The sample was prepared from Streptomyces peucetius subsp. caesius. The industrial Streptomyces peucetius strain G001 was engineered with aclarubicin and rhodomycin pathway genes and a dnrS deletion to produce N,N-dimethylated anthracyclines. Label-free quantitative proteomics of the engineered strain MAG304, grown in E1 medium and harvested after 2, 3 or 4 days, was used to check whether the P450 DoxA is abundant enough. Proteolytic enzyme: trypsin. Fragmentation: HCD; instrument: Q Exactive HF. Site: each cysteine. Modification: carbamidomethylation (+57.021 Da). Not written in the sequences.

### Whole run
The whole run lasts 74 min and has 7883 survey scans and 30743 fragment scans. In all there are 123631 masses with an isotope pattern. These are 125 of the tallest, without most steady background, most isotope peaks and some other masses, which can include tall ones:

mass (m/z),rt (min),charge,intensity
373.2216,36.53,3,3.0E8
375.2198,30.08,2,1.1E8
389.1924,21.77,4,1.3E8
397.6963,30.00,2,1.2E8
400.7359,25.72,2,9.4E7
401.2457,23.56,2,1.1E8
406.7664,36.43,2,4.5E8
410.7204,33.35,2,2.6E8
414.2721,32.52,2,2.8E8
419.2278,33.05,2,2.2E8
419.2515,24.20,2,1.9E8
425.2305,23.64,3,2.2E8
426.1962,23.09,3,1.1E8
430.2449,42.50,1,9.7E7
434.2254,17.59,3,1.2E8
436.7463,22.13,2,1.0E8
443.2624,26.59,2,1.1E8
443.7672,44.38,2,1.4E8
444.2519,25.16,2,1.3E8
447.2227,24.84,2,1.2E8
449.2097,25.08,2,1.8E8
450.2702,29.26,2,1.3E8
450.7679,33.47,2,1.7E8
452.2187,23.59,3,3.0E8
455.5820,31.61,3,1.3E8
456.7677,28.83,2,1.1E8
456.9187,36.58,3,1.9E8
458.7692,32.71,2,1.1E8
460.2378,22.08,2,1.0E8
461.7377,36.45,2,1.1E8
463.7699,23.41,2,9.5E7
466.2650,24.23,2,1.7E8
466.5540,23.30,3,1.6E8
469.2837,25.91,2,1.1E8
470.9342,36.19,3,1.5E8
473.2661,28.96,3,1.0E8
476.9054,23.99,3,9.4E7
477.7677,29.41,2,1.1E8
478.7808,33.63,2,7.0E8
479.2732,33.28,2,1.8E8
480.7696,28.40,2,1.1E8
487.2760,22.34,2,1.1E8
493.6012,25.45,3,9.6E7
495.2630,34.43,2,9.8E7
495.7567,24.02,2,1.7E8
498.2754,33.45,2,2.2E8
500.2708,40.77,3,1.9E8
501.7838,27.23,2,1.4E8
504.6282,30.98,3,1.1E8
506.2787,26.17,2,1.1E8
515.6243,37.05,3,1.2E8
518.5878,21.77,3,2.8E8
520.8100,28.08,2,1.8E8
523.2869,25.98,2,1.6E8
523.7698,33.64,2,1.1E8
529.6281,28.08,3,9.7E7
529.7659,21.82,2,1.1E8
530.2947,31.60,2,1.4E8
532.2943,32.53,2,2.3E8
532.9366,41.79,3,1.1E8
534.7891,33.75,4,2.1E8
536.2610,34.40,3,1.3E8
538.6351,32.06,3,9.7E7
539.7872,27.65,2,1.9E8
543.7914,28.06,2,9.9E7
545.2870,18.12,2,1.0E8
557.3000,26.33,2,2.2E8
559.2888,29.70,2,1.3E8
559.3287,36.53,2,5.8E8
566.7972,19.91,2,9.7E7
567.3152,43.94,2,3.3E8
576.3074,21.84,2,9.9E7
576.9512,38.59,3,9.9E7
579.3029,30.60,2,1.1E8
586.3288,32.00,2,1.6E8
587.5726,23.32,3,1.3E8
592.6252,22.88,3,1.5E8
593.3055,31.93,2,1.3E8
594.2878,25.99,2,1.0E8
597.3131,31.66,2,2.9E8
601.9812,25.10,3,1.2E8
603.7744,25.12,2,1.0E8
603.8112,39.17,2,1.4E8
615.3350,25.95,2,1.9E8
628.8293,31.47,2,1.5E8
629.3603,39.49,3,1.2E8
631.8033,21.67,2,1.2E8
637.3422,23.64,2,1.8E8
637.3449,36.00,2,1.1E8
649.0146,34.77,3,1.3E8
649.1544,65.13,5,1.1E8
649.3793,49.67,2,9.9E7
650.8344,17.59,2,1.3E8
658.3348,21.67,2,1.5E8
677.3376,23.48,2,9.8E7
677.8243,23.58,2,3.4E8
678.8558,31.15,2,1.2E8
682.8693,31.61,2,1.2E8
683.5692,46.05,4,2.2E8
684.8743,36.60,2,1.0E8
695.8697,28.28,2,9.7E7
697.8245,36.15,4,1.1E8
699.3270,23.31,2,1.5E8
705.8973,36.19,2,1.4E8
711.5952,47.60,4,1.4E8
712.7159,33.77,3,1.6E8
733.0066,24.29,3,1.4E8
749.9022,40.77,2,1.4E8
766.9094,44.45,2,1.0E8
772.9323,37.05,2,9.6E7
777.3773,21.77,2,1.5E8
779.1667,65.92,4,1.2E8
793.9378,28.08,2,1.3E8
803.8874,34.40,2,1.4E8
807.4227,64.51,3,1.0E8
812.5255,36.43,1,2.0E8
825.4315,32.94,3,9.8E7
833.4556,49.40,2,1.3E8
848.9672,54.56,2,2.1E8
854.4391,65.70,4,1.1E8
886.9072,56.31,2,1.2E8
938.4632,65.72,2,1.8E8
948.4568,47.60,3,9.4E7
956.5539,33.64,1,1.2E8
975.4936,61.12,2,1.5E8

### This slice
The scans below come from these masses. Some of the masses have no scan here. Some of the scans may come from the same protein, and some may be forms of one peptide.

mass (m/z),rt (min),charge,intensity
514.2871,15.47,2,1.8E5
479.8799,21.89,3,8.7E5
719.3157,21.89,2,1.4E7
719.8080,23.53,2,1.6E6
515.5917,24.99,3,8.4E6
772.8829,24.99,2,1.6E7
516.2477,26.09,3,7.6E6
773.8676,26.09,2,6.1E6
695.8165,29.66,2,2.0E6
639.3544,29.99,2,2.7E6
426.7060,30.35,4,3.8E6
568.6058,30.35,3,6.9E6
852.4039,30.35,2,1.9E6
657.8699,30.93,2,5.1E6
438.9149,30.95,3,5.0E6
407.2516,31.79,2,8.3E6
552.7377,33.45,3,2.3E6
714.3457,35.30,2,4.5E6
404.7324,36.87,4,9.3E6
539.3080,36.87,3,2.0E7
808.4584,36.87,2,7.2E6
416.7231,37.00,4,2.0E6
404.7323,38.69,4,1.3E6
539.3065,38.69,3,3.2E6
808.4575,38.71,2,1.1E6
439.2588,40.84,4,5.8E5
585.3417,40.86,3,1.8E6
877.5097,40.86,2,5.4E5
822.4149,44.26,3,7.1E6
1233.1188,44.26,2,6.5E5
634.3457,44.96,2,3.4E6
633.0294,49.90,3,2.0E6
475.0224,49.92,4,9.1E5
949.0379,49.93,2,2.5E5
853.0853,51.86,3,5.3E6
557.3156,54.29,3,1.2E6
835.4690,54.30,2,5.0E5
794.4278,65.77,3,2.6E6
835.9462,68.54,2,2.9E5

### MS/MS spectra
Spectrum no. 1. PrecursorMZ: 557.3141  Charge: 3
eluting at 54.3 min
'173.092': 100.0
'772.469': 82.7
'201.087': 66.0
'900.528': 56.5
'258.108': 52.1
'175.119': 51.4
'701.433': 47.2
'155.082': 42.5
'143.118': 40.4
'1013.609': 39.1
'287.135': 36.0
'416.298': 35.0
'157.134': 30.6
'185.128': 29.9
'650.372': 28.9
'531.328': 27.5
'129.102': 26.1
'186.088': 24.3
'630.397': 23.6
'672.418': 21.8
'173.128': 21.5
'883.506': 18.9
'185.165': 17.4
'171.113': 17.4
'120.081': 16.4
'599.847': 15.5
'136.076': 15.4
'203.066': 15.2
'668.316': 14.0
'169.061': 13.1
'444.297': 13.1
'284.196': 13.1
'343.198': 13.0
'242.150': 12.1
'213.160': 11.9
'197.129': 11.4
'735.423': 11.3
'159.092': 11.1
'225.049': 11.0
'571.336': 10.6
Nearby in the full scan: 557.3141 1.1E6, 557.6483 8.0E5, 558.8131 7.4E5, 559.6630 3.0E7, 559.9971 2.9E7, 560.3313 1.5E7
What each peak is: y1 175.12, y3 416.30, y4 531.33, y5 630.40, y6 701.43, y7 772.47, y8 900.53, y9 1013.61, y10(2+) 571.34, y11(2+) 599.85, y12(2+) 650.37, y14(2+) 735.42, b2 201.09, b3 258.11, y8-17 883.51, a2 173.09, int GL-28 143.12, int GL 171.11, int GQ 186.09, int QL 242.15, int TGQ 287.14, int VDK 343.20
Proposed peptide: AEGLTGQLQAAVDKLR
P(correct): 0.99
Alternative assignments: none found

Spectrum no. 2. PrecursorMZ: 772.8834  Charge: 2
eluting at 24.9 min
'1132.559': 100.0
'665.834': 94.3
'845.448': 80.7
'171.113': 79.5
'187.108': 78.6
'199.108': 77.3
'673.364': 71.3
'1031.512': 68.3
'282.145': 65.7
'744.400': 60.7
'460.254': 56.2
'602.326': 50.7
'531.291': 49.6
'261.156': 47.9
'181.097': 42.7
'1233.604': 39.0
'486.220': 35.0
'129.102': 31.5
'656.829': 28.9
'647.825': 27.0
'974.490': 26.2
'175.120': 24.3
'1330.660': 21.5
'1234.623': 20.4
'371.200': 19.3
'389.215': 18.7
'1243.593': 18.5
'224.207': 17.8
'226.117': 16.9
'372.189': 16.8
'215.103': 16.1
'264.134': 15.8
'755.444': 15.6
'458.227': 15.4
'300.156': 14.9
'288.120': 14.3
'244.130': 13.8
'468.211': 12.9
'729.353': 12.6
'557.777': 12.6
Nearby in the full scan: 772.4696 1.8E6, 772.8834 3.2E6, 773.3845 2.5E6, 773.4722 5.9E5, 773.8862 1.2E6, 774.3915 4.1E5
What each peak is: y2 261.16, y3 389.22, y4 460.25, y5 531.29, y6 602.33, y7 673.36, y8 744.40, y9 845.45, y10 974.49, y11 1031.51, y12 1132.56, y13 1233.60, y14 1330.66, y14(2+) 665.83, b2 215.10, y1-18 129.10, y2-17 244.13, y3-17 372.19, y12-18(2+) 557.78, y14-18(2+) 656.83, a2 187.11, int PT-28 171.11, int PT-18 181.10, int PT 199.11, int PTT-18 282.15, int TGE 288.12, int PTT 300.16, int PTTGE 486.22
Proposed peptide: DVPTTGETAAAAAQNK
P(correct): 0.99
Alternative assignments: none found

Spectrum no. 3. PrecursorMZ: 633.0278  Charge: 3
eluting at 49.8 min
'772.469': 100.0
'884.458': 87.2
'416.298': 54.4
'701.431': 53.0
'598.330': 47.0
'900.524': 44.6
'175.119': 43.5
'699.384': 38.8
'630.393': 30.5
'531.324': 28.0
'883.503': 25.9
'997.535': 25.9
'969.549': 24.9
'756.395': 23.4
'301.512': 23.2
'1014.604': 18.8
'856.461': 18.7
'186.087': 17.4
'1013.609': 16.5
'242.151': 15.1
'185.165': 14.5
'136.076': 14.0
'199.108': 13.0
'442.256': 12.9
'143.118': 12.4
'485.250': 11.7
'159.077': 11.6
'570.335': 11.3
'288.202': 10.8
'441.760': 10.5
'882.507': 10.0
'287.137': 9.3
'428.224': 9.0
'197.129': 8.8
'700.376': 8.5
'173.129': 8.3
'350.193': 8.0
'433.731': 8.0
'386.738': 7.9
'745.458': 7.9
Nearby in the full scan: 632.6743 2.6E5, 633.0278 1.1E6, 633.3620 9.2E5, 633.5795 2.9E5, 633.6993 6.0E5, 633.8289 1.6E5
Compared with scan 1, the neutral mass is about 227.14 Da heavier. The peaks in common include scan 1's y1, y3, y4, y5, y6, y7, y8 and y9. Moved by the same mass: that scan's b2 to 428.22 (b4 here), b3 to 485.25 (b5 here).
What each peak is: y1 175.12, y2 288.20, y3 416.30, y4 531.32, y5 630.39, y6 701.43, y7 772.47, y7(2+) 386.74, y8 900.52, y9 1013.61, b4 428.22, b5 485.25, b6 598.33, b7 699.38, b7(2+) 350.19, b8 756.40, b9 884.46, b10 997.54, y8-18 882.51, y8-17 883.50, y8-18(2+) 441.76, y8-17(2+) 442.26, b9-18(2+) 433.73, a6 570.34, a9 856.46, a10 969.55, int TG 159.08, int GQ 186.09, int QL 242.15, int TGQ 287.14, y9 13C 1014.60
Proposed peptide: ARAEGLTGQLQAAVDKLR
P(correct): 0.99
Alternative assignments: none found

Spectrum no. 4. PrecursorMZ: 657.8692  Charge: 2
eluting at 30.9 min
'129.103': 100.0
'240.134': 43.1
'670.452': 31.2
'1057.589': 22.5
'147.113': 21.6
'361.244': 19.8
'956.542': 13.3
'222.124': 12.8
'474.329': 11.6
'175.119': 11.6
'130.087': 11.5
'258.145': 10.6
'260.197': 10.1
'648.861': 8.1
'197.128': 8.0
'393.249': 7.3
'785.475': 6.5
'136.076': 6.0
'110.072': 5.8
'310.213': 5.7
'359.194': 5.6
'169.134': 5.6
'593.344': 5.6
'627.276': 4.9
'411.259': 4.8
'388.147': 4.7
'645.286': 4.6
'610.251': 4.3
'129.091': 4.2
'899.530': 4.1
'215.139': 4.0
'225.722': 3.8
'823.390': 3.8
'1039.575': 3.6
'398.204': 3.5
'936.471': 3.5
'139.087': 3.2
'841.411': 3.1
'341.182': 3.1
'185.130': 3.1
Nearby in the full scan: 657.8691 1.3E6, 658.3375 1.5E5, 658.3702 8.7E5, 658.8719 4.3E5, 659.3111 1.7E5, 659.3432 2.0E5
What each peak is: y1 147.11, y2 260.20, y3 361.24, y4 474.33, y6 670.45, y7 785.48, y8 899.53, y9 956.54, y10 1057.59, y11(2+) 593.34, b2 258.15, b3 359.19, b6 645.29, b8 841.41, y1-18 129.10, y1-17 130.09, y10-18 1039.58, b2-18 240.13, b3-18 341.18, b4-18 398.20, b6-18 627.28, b8-18 823.39, b9-18 936.47, precursor-18(2+) 648.86, int PV-28 169.13, int PV 197.13, int IT 215.14, int PVI 310.21, int TGND 388.15, int PVIT 411.26
Proposed peptide: EKTGNDPVITLK
P(correct): 0.99
Alternative assignments: none found

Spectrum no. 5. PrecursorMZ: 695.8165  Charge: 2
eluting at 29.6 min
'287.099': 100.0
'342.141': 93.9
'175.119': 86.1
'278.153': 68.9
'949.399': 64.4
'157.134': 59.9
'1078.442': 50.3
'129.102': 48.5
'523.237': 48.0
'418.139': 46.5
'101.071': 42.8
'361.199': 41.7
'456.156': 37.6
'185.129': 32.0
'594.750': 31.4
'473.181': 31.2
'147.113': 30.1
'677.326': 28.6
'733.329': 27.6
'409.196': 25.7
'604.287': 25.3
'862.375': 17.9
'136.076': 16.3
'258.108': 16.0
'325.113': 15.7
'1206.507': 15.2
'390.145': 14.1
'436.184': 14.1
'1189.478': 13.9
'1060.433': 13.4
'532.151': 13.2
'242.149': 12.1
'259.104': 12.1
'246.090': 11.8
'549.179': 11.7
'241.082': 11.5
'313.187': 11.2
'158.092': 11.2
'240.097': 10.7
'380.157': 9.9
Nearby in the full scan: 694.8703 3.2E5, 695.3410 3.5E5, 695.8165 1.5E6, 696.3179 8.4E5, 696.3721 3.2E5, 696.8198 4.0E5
What each peak is: y1 175.12, y2 361.20, y4 604.29, y5 733.33, y6 862.38, y7 949.40, y8 1078.44, y9 1206.51, b2 185.13, b3 313.19, y1-17 158.09, y8-18 1060.43, y9-17 1189.48, y9-18(2+) 594.75, a2 157.13, imm(Q) 101.07
Proposed peptide: ALQESEENEWR
P(correct): 0.99
Alternative assignments: none found

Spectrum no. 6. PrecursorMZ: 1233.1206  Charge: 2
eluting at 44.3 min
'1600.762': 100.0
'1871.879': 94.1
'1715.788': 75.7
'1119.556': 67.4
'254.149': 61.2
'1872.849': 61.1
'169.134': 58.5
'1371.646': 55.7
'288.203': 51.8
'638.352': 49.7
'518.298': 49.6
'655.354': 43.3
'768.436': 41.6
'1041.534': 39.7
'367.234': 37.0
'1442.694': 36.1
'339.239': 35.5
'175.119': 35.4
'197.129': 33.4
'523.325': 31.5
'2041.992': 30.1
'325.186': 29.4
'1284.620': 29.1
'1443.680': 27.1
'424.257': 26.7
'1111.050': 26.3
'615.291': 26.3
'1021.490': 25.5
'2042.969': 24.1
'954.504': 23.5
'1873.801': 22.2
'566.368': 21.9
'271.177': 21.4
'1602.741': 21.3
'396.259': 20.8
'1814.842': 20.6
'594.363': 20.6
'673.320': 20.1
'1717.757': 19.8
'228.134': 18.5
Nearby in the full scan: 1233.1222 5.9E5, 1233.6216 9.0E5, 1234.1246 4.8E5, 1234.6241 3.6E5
What each peak is: y1 175.12, y2 288.20, y4 518.30, y5 655.35, y6 768.44, y8 954.50, y9 1041.53, y11 1284.62, y12 1371.65, y13 1442.69, y15 1600.76, y16 1715.79, y17 1814.84, y18 1871.88, y20 2041.99, y20(2+) 1021.49, y22(2+) 1119.56, b3 228.13, b4 325.19, b5 424.26, b7 594.36, y2-17 271.18, y22-17(2+) 1111.05, a5 396.26, a7 566.37, int VP-28 169.13, int VP 197.13, int GVP 254.15, int PVGL 367.23, int PVGLGV 523.33
Proposed peptide: AGVPVGLGVDGTASNESGELHTELR
P(correct): 0.99
Alternative assignments: none found

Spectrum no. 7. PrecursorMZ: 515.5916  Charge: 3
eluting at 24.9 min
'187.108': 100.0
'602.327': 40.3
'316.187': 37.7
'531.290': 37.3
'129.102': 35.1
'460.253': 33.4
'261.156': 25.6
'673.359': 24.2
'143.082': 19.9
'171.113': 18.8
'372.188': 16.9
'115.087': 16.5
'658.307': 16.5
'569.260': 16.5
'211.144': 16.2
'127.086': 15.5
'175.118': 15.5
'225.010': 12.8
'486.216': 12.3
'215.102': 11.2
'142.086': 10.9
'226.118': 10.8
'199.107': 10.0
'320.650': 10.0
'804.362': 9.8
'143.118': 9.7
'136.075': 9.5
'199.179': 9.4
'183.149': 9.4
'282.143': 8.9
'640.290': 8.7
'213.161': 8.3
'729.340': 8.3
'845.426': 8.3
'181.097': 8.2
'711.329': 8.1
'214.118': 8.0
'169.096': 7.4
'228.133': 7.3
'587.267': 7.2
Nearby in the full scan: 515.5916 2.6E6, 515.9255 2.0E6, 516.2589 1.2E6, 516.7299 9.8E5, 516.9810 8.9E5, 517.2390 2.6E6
Same neutral mass as scan 2, at another charge and at about the same time. The peaks in common include that scan's b2, y2, y4, y5, y6 and y7.
What each peak is: y2 261.16, y4 460.25, y5 531.29, y6 602.33, y7 673.36, b2 215.10, y1-18 129.10, y3-17 372.19, a2 187.11, int AA-28 115.09, int AA 143.08, int PT-28 171.11, int PT-18 181.10, int PT 199.11, int AAA 214.12, int PTTGET 587.27
Proposed peptide: DVPTTGETAAAAAQNK
P(correct): 0.90
Alternative assignments: none found

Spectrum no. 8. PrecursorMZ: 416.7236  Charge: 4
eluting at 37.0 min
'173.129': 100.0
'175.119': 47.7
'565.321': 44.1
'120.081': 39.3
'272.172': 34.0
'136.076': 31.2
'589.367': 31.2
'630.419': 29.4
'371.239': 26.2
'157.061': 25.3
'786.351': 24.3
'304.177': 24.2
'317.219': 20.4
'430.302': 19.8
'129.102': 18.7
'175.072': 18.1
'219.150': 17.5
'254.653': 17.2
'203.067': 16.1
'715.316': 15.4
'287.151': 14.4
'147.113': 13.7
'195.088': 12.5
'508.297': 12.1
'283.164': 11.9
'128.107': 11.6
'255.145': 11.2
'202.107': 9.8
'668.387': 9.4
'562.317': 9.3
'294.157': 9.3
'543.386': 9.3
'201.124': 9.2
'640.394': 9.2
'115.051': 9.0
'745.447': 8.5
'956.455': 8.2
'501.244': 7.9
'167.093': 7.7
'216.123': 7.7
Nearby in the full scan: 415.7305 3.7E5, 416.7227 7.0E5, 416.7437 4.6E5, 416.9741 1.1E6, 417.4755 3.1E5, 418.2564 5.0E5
What each peak is: y1 175.12, y2 272.17, y3 371.24, y4 508.30, y4(2+) 254.65, y5 565.32, y5(2+) 283.16, b2 201.12, y2-17 255.15, a2 173.13, int GHV 294.16
Proposed peptide: SINERWEAIGHVPR
P(correct): 0.45
Alternative assignments: SLNERWEAIGHVPR 0.45
Mass alone cannot separate the I and L versions.
Likely also present: SDSLIGLK/2 at m/z 416.74, with y1 147.11, b2 203.07, y3 317.22, y4 430.30, y5 543.39, y6 630.42, y7 745.45

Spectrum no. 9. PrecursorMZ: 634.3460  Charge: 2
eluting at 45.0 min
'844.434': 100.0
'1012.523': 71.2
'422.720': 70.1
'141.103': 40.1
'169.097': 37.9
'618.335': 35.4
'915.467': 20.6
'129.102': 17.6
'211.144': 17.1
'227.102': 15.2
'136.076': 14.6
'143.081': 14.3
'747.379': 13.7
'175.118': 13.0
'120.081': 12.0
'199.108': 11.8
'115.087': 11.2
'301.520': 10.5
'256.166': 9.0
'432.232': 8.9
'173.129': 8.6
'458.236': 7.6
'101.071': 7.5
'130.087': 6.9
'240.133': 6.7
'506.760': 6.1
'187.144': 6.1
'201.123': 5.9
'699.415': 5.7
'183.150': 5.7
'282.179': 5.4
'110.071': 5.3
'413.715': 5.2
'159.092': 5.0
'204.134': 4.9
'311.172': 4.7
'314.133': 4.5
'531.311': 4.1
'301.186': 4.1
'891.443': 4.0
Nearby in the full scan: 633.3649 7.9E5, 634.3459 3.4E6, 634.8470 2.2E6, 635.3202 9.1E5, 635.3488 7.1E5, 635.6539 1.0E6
What each peak is: y1 175.12, y3 432.23, y4 531.31, y5 618.34, y6 747.38, y7 844.43, y7(2+) 422.72, y8 915.47, y8(2+) 458.24, y9 1012.52, y9(2+) 506.76, b2 143.08, b3 256.17, y7-18(2+) 413.72, a2 115.09, int PA-28 141.10, int PA 169.10, int LP-28 183.15, int PE-28 199.11, int LP 211.14, int PE 227.10, int ALP 282.18, int PES 314.13, imm(W) 159.09
Proposed peptide: AALPAPESVAWR
P(correct): 0.99
Alternative assignments: none found

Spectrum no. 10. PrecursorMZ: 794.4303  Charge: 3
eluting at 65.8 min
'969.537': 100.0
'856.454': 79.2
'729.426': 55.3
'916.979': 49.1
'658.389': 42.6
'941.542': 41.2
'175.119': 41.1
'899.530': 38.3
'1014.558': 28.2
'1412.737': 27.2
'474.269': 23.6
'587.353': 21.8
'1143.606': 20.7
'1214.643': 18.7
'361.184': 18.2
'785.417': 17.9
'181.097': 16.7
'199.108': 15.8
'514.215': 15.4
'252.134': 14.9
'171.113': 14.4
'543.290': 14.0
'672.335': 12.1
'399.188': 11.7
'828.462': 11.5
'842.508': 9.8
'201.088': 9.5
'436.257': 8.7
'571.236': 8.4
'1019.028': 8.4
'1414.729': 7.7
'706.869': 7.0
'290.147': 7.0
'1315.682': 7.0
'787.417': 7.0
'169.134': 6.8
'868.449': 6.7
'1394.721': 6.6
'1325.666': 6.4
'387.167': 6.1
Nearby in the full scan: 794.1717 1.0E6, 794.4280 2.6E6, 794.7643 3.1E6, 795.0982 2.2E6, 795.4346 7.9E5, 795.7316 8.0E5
What each peak is: y1 175.12, y2 290.15, y3 361.18, y3(2+) 181.10, y4 474.27, y5 587.35, y6 658.39, y7 729.43, y8 842.51, y9 899.53, y10 1014.56, y11 1143.61, y12 1214.64, y13 1315.68, y14 1412.74, y14(2+) 706.87, b5 543.29, b6 672.34, b7 785.42, b8 856.45, b9 969.54, y14-18 1394.72, a8 828.46, a9 941.54, int GL 171.11, int PT 199.11, int AE 201.09, int PTAE 399.19, int PTAED 514.22, int PTAEDG 571.24
Proposed peptide: ASRLDELALPTAEDGLAALLADR
P(correct): 0.99
Alternative assignments: none found

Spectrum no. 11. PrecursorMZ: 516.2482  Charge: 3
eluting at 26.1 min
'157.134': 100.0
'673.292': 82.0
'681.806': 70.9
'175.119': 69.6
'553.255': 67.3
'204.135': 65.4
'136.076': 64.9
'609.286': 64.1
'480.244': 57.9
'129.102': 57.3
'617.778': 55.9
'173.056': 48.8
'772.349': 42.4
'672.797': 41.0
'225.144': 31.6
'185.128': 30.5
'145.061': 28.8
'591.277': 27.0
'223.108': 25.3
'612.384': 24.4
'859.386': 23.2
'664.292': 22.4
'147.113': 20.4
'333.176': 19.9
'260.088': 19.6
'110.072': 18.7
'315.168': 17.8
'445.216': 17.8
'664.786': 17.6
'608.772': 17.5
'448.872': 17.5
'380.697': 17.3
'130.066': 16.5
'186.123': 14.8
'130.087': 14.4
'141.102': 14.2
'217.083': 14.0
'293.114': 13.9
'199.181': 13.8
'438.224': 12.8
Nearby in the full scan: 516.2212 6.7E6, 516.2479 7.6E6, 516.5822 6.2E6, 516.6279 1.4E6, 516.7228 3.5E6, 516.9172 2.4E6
What each peak is: y1 175.12, y5(2+) 380.70, y6(2+) 445.22, y8(2+) 553.26, y9(2+) 617.78, y10(2+) 681.81, b2 185.13, y9-18(2+) 608.77, y10-18(2+) 672.80, y10-17(2+) 673.29, a2 157.13, int ES 217.08
Proposed peptide: ALQESEENEWRR
P(correct): 0.99
Alternative assignments: none found
Likely also present: DGSYEFEGK/2 at m/z 516.22, with y1 147.11, b2 173.06, y2 204.14, b3 260.09, y3 333.18, y4 480.24, y5 609.29, y6 772.35, y7 859.39

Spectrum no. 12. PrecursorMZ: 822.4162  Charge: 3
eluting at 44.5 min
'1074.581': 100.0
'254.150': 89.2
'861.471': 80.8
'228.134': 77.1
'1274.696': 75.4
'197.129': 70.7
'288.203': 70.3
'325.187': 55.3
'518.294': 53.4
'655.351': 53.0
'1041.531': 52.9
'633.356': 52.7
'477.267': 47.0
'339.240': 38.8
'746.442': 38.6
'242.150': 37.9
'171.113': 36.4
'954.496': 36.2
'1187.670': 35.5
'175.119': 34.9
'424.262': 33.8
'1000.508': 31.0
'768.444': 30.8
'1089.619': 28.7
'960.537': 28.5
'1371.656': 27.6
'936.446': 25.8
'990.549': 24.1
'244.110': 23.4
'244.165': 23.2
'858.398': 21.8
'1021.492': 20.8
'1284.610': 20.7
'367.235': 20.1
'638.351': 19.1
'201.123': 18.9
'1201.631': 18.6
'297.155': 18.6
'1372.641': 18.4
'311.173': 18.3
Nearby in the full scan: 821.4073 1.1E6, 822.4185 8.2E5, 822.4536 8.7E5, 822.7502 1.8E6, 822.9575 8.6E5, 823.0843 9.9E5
Same neutral mass as scan 6, at another charge and at about the same time. Recurring here: that scan's y4, y5, y6, y8, y9, y11, y12 and y20(2+).
What each peak is: y1 175.12, y2 288.20, y4 518.29, y5 655.35, y6 768.44, y8 954.50, y9 1041.53, y11 1284.61, y12 1371.66, y16(2+) 858.40, y18(2+) 936.45, y20(2+) 1021.49, b3 228.13, b4 325.19, b5 424.26, int GVP 254.15, int PVGL 367.24
Proposed peptide: AGVPVGLGVDGTASNESGELHTELR
P(correct): 0.99
Alternative assignments: none found

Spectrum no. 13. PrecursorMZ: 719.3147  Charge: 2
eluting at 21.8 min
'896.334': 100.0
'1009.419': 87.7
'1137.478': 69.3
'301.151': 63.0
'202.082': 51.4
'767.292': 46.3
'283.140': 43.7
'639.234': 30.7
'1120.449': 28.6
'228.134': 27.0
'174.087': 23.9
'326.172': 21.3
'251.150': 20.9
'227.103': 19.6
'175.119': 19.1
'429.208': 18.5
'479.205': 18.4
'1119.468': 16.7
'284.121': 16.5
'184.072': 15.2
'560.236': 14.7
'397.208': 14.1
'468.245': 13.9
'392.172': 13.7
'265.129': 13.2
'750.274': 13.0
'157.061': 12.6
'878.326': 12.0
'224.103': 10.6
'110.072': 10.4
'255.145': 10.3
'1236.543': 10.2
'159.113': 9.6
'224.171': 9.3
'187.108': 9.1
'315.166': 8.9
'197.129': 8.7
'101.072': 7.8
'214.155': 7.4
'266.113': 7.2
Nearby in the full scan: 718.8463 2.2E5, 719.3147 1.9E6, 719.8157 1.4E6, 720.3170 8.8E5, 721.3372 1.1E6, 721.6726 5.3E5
What each peak is: y1 175.12, y3 392.17, y4 479.21, y5 639.23, y6 767.29, y7 896.33, y8 1009.42, y9 1137.48, y10 1236.54, b2 202.08, b3 301.15, b4 429.21, y7-18 878.33, y9-18 1119.47, y9-17 1120.45, y9-18(2+) 560.24, b2-18 184.07, b3-18 283.14, b3-17 284.12, a2 174.09, int SV-28 159.11, int SV 187.11, int VQ 228.13, int SVQ 315.17, imm(Q) 101.07
Proposed peptide: NSVQIEQCSGCR
P(correct): 0.99
Alternative assignments: none found

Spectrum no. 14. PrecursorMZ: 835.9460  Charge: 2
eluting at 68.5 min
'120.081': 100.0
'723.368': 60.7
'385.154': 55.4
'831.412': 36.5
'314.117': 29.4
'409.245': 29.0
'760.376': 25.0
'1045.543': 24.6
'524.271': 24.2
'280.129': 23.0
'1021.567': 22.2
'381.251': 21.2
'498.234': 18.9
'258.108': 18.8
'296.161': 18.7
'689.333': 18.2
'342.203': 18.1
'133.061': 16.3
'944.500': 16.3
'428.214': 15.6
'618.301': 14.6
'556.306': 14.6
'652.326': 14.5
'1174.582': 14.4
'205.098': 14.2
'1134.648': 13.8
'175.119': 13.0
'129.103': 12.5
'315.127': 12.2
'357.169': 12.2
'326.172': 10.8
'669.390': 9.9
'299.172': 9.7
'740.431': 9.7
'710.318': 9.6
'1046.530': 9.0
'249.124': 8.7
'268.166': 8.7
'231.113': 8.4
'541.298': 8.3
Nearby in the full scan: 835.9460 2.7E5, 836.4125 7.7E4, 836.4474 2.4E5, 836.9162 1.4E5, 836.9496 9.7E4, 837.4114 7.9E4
What each peak is: y2 133.06, y3 280.13, b3 296.16, b4 409.25, b5 524.27, b6 652.33, b7 723.37, b10 1021.57, b11 1134.65, a3 268.17, a4 381.25, int FG 205.10, int QE 258.11, int GLQ 299.17, int DQA 315.13, int LLD 342.20, int LDQA 428.21, imm(F) 120.08
Proposed peptide: (pyro)-QALLDQALKGLQEFGG
P(correct): 0.99
Alternative assignments: none found

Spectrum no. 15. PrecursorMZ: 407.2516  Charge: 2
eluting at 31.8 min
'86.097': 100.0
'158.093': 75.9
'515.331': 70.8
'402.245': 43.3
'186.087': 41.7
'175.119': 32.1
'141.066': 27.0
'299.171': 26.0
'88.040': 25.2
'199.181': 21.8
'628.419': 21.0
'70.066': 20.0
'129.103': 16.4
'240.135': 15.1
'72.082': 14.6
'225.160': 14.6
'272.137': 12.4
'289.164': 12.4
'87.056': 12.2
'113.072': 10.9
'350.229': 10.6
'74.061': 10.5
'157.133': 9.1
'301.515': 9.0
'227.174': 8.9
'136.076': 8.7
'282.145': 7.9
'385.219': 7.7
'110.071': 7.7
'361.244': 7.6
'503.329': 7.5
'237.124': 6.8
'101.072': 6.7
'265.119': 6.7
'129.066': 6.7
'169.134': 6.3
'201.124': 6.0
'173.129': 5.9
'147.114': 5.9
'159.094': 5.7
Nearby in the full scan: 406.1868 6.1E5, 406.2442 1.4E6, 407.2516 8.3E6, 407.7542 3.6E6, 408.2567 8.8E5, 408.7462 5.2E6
What each peak is: y1 175.12, y2 289.16, y3 402.25, y4 515.33, y5 628.42, y6(2+) 350.23, b2 186.09, b3 299.17, y2-17 272.14, y3-17 385.22, b3-17 282.15, a1 87.06, a2 158.09, int LL-28 199.18, int LL 227.17, imm(L/I) 86.10
Proposed peptide: NALLINR
P(correct): 0.99
Alternative assignments: none found

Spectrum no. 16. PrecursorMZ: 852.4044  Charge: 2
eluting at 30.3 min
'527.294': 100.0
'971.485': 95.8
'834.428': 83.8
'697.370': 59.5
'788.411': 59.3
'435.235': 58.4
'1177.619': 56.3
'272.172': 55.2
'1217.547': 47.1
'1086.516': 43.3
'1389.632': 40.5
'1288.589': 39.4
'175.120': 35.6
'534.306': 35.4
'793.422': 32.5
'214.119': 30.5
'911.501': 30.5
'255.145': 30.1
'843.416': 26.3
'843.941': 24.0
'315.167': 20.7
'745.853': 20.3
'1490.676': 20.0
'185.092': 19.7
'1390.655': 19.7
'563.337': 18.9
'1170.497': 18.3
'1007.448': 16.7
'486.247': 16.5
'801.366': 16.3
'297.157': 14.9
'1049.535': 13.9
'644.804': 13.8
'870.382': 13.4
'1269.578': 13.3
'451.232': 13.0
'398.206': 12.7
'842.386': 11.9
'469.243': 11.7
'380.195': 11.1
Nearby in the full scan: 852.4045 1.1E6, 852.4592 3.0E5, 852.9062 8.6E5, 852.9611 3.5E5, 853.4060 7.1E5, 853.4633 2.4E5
What each peak is: y1 175.12, y2 272.17, y3 435.24, y4 534.31, y5 697.37, y6 834.43, y7 971.49, y7(2+) 486.25, y8 1086.52, y9 1217.55, y10 1288.59, y10(2+) 644.80, y11 1389.63, y12 1490.68, y12(2+) 745.85, b3 214.12, b4 315.17, b9 870.38, b10 1007.45, b11 1170.50, b12 1269.58, y2-17 255.15, b4-18 297.16, b5-18 398.21, b6-18 469.24, a9 842.39
Proposed peptide: GGVTTAMDHHYVYPR
P(correct): 0.99
Alternative assignments: none found

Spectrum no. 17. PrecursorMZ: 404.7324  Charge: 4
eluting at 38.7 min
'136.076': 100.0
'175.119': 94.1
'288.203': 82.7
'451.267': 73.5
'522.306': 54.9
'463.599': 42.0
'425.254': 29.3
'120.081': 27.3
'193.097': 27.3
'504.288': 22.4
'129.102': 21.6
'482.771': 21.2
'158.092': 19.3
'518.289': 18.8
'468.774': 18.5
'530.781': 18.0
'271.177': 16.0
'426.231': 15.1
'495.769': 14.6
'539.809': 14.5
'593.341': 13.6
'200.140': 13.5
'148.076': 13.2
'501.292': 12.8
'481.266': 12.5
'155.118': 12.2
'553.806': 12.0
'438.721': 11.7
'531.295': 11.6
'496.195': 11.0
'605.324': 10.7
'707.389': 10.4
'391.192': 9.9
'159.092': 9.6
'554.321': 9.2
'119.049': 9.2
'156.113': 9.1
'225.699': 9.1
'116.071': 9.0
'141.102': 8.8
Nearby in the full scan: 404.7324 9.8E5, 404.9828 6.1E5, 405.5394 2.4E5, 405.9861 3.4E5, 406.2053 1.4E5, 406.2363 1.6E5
What each peak is: y1 175.12, y2 288.20, y3 451.27, y4 522.31, y5 593.34, y11(3+) 425.25, y12(3+) 463.60, y13(3+) 501.29, b13(3+) 481.27, y1-17 158.09, y2-17 271.18, a2 200.14, imm(Y) 136.08
Proposed peptide: NIDRTRPGLAAYLR
P(correct): 0.99
Alternative assignments: none found

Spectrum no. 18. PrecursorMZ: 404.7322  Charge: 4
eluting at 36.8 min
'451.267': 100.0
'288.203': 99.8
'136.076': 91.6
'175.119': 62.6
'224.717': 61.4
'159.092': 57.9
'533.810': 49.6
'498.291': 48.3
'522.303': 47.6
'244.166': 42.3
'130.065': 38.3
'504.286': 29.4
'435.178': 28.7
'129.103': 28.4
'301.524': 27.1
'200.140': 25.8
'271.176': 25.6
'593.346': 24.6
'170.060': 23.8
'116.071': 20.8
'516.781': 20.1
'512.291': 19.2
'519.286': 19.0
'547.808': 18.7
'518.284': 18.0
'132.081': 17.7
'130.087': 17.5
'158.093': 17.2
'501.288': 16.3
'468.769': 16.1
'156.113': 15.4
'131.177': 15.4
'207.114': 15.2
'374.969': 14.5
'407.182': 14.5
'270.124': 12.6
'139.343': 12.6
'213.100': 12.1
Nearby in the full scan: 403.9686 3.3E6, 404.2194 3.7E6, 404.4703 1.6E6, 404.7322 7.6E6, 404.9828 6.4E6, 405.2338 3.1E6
The same precursor as scan 17, but 2 min earlier. The peaks in common include that scan's y1, y2, y3, y4, y5 and y13(3+).
What each peak is: y1 175.12, y2 288.20, y3 451.27, y4 522.30, y5 593.35, y13(3+) 501.29, b9(2+) 512.29, b10(2+) 547.81, y1-17 158.09, y2-17 271.18, a2 200.14, imm(Y) 136.08
Proposed peptide: NIDRTRPGLAAYLR
P(correct): 0.90
Alternative assignments: none found

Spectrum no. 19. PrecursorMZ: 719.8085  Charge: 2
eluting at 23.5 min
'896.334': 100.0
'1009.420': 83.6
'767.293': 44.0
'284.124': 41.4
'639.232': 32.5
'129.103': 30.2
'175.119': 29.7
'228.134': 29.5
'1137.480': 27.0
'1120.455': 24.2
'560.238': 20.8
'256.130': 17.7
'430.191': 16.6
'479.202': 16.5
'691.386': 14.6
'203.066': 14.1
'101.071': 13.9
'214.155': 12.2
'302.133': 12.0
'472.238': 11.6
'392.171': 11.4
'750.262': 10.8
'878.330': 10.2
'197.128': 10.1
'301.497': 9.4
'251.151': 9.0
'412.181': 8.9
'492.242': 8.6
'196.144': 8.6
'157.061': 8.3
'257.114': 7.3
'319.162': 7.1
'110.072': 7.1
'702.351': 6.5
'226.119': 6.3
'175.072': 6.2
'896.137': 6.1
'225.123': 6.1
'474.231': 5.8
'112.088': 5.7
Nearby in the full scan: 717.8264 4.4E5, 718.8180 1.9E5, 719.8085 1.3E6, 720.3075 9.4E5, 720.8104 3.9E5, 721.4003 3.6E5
Against scan 13, the neutral mass is about 0.99 Da heavier. The peaks in common include that scan's y1, y3, y4, y5, y6, y7, y8 and y9. Moved by the same mass: scan 13's b2 to 203.07, b3 to 302.13, b4 to 430.19.
What each peak is: y1 175.12, y3 392.17, y4 479.20, y5 639.23, y6 767.29, y7 896.33, y8 1009.42, y9 1137.48, b2 203.07, b3 302.13, b4 430.19, y6-17 750.26, y7-18 878.33, y9-17 1120.46, y9-18(2+) 560.24, b3-18 284.12, b4-18 412.18, a2 175.07, int VQ 228.13, imm(Q) 101.07, imm(R-17) 112.09
Proposed peptide: N(deam)SVQIEQCSGCR
P(correct): 0.99
Alternative assignments: none found

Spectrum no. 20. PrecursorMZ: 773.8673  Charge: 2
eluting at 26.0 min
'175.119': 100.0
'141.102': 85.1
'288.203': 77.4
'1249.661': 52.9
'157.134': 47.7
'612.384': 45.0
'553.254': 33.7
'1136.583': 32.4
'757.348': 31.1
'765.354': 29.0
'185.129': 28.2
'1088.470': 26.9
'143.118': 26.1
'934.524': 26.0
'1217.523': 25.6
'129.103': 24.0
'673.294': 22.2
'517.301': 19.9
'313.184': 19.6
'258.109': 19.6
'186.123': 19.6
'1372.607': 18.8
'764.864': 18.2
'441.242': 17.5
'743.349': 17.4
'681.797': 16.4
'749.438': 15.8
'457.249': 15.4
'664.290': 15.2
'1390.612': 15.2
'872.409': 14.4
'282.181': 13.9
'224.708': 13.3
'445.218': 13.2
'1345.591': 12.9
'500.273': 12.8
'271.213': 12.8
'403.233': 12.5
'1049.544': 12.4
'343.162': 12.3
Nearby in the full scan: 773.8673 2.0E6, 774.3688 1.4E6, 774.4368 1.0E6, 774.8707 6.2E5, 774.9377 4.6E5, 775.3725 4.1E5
The same neutral mass as scan 11, in a different charge state and at about the same time. Recurring here: scan 11's b2, y1, y6(2+), y8(2+) and y10(2+).
What each peak is: y1 175.12, y3 517.30, y6(2+) 445.22, y8(2+) 553.25, y10(2+) 681.80, b2 185.13, b3 313.18, b11 1372.61, y3-17 500.27, y5-17 743.35, y6-17 872.41, y8-17 1088.47, y9-17 1217.52, y10-17 1345.59, y10-17(2+) 673.29, a2 157.13, precursor-18(2+) 764.86, precursor-17(2+) 765.35, int QE 258.11
Proposed peptide: ALQESEENEWRR
P(correct): 0.99
Alternative assignments: none found

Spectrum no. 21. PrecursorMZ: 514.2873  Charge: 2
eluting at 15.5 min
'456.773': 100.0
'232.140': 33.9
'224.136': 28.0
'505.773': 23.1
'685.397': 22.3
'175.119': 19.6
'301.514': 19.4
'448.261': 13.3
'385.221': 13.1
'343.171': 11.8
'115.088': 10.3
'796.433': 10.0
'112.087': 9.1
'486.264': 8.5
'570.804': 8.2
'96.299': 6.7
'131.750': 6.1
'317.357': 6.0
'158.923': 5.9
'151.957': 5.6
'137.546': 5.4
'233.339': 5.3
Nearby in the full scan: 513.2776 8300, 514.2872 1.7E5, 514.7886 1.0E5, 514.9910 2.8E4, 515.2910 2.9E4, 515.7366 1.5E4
What each peak is: y1 175.12, y2 232.14, y6 685.40, y8(2+) 456.77, b3 343.17, b7 796.43, y8-17(2+) 448.26, precursor-17(2+) 505.77, imm(R-17) 112.09
Proposed peptide: DARPKVEGR
P(correct): 0.75
Alternative assignments: something unlisted 0.25

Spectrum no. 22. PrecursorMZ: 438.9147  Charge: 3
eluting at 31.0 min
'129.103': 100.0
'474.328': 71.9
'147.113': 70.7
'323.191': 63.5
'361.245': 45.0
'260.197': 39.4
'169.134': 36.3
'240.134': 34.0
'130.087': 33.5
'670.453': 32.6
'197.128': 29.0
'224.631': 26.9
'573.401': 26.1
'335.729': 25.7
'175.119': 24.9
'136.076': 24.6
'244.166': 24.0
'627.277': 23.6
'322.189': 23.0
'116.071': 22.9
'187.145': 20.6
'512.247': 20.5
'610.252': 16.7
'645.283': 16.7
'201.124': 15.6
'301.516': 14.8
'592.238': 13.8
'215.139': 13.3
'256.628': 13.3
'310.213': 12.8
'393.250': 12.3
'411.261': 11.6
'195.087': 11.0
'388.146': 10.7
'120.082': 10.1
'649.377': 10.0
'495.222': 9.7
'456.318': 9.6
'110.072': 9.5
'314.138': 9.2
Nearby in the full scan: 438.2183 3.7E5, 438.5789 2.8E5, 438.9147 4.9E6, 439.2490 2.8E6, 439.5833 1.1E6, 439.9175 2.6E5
The same neutral mass as scan 4, at another charge and at about the same time. Recurring here: scan 4's b6, y1, y2, y3, y4 and y6.
What each peak is: y1 147.11, y2 260.20, y3 361.25, y4 474.33, y5 573.40, y6 670.45, y6(2+) 335.73, b6 645.28, y1-18 129.10, y1-17 130.09, y4-18 456.32, b2-18 240.13, b5-18 512.25, b5-18(2+) 256.63, b6-18 627.28, b6-18(2+) 314.14, int PV-28 169.13, int IT-28 187.15, int PV 197.13, int IT 215.14, int PVI 310.21, int TGND 388.15, int PVIT 411.26
Proposed peptide: EKTGNDPVITLK
P(correct): 0.99
Alternative assignments: none found

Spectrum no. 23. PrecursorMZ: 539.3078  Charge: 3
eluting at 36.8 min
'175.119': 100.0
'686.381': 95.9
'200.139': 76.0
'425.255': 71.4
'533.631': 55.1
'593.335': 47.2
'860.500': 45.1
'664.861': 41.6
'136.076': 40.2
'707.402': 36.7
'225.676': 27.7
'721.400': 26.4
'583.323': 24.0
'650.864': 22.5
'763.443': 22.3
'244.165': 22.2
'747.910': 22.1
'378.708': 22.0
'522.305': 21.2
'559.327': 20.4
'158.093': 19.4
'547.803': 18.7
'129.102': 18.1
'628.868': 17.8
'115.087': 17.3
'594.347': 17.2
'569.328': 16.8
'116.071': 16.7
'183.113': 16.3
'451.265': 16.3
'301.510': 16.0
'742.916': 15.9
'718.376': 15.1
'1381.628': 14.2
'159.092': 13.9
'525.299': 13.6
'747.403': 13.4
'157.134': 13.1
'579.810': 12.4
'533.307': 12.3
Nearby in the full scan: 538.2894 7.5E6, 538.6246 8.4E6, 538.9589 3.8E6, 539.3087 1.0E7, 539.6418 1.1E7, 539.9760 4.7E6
The same neutral mass as scan 17, in a different charge state, but 2 min earlier. Shared peaks include scan 17's y1, y3, y4, y5 and y11(3+).
What each peak is: y1 175.12, y3 451.27, y4 522.31, y5 593.34, y7 763.44, y8 860.50, y10(2+) 559.33, y11(3+) 425.26, b6(2+) 378.71, b10(2+) 547.80, b11(2+) 583.32, b12(2+) 664.86, b13(2+) 721.40, y1-17 158.09, y11-17(2+) 628.87, y12-17(2+) 686.38, y13-17(2+) 742.92, a2 200.14, precursor-18(3+) 533.31, precursor-17(3+) 533.63, imm(Y) 136.08
Proposed peptide: NIDRTRPGLAAYLR
P(correct): 0.99
Alternative assignments: none found

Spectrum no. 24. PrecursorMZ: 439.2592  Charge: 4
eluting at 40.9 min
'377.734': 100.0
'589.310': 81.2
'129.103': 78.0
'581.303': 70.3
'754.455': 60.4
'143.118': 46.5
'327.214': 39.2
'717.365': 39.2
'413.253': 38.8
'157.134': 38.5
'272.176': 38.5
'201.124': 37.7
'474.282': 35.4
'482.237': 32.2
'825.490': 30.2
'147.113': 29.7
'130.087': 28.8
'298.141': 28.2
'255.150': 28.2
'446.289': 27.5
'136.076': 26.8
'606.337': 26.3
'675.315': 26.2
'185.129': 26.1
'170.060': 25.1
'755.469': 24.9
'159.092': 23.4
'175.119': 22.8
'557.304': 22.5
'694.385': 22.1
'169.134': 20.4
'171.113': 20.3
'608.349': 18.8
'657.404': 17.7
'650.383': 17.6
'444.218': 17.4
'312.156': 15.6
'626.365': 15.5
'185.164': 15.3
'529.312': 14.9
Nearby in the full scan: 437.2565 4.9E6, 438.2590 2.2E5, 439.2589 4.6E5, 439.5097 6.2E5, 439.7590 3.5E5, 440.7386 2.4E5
What each peak is: y1 147.11, y6 657.40, y7 754.46, y7(2+) 377.73, y8 825.49, y8(2+) 413.25, b3 327.21, b4 474.28, b5 589.31, b6 717.37, y1-18 129.10, y1-17 130.09, y2-17 201.12, a4 446.29, int LG-28 143.12, int IA-28 157.13, int LG 171.11, int IA 185.13, int PVRPSA 608.35
Proposed peptide: RLGFDQVIAPVRPSAK
P(correct): 0.99
Alternative assignments: none found

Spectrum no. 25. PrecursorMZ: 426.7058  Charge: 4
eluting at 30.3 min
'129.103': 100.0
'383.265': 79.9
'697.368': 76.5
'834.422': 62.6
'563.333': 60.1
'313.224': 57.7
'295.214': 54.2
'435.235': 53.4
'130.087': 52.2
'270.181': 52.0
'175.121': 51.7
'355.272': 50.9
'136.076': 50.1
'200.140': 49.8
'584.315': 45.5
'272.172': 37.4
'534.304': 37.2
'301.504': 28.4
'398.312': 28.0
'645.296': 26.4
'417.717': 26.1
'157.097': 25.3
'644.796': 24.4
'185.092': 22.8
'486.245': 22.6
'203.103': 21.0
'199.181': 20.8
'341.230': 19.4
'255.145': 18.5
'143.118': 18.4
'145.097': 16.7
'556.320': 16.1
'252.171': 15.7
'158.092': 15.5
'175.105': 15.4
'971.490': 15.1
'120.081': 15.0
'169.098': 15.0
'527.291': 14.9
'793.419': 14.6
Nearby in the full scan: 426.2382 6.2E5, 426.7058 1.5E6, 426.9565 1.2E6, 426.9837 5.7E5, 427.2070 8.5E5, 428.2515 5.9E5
The same neutral mass as scan 16, in a different charge state and at about the same time. Shared peaks include that scan's y2, y3, y4, y5, y6, y7, y7(2+) and y10(2+).
What each peak is: y1 175.12, y2 272.17, y3 435.24, y4 534.30, y5 697.37, y6 834.42, y6(2+) 417.72, y7 971.49, y7(2+) 486.25, y10(2+) 644.80, y1-17 158.09, y2-17 255.15, imm(Y) 136.08, y10(2+) 13C 645.30
Proposed peptide: GGVTTAMDHHYVYPR
P(correct): 0.99
Alternative assignments: none found

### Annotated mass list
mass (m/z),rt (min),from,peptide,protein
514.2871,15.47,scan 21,DARPKVEGR (uncertain),"DUF349 domain-containing protein (A0ABY6I2P8), if the peptide is right"
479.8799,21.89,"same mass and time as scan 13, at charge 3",NSVQIEQCSGCR,-
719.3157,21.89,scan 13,NSVQIEQCSGCR,-
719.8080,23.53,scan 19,N(deam)SVQIEQCSGCR,-
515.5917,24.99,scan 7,DVPTTGETAAAAAQNK,-
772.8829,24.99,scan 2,DVPTTGETAAAAAQNK,-
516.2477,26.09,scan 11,ALQESEENEWRR,DUF349 domain-containing protein (A0ABY6I2P8)
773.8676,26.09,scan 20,ALQESEENEWRR,DUF349 domain-containing protein (A0ABY6I2P8)
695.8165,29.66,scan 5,ALQESEENEWR,DUF349 domain-containing protein (A0ABY6I2P8)
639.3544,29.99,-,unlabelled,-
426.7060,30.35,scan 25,GGVTTAMDHHYVYPR,8-oxoguanine deaminase (A0ABY6IE61)
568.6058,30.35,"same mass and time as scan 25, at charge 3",GGVTTAMDHHYVYPR,8-oxoguanine deaminase (A0ABY6IE61)
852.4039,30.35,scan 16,GGVTTAMDHHYVYPR,8-oxoguanine deaminase (A0ABY6IE61)
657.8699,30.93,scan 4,EKTGNDPVITLK,-
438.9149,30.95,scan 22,EKTGNDPVITLK,-
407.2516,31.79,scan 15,NALLINR,8-oxoguanine deaminase (A0ABY6IE61)
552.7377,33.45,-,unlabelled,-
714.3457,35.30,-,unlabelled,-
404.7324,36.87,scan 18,NIDRTRPGLAAYLR,-
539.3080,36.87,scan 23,NIDRTRPGLAAYLR,-
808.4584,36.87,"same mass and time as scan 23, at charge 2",NIDRTRPGLAAYLR,-
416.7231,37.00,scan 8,SINERWEAIGHVPR (I or L uncertain),DUF349 domain-containing protein (A0ABY6I2P8)
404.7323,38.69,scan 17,NIDRTRPGLAAYLR,-
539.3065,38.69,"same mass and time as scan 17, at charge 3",NIDRTRPGLAAYLR,-
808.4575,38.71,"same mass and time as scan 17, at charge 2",NIDRTRPGLAAYLR,-
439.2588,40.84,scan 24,RLGFDQVIAPVRPSAK,-
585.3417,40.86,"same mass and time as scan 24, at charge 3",RLGFDQVIAPVRPSAK,-
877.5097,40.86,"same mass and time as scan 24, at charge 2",RLGFDQVIAPVRPSAK,-
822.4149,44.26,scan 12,AGVPVGLGVDGTASNESGELHTELR,8-oxoguanine deaminase (A0ABY6IE61)
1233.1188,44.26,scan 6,AGVPVGLGVDGTASNESGELHTELR,8-oxoguanine deaminase (A0ABY6IE61)
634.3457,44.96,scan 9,AALPAPESVAWR,-
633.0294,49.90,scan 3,ARAEGLTGQLQAAVDKLR,DUF349 domain-containing protein (A0ABY6I2P8)
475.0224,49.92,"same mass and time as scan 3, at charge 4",ARAEGLTGQLQAAVDKLR,DUF349 domain-containing protein (A0ABY6I2P8)
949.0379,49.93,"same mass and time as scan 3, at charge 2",ARAEGLTGQLQAAVDKLR,DUF349 domain-containing protein (A0ABY6I2P8)
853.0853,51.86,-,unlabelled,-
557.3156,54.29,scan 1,AEGLTGQLQAAVDKLR,DUF349 domain-containing protein (A0ABY6I2P8)
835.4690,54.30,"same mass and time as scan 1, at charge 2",AEGLTGQLQAAVDKLR,DUF349 domain-containing protein (A0ABY6I2P8)
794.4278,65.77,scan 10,ASRLDELALPTAEDGLAALLADR,-
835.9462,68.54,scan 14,(pyro)-QALLDQALKGLQEFGG,DUF349 domain-containing protein (A0ABY6I2P8)

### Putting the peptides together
- Scans 1, 3, 5, 8, 11, 14 and 20: 6 peptides of DUF349 domain-containing protein (OGH68_06205, A0ABY6I2P8). These scans cover residues 304-317, 333-344, 351-368 and 394-409 of its 409 residues. Scan 21 may belong here too.
- Scans 6, 12, 15, 16 and 25: 3 peptides of 8-oxoguanine deaminase (OGH68_30125, A0ABY6IE61). These scans cover residues 127-141 and 322-353 of its 466 residues.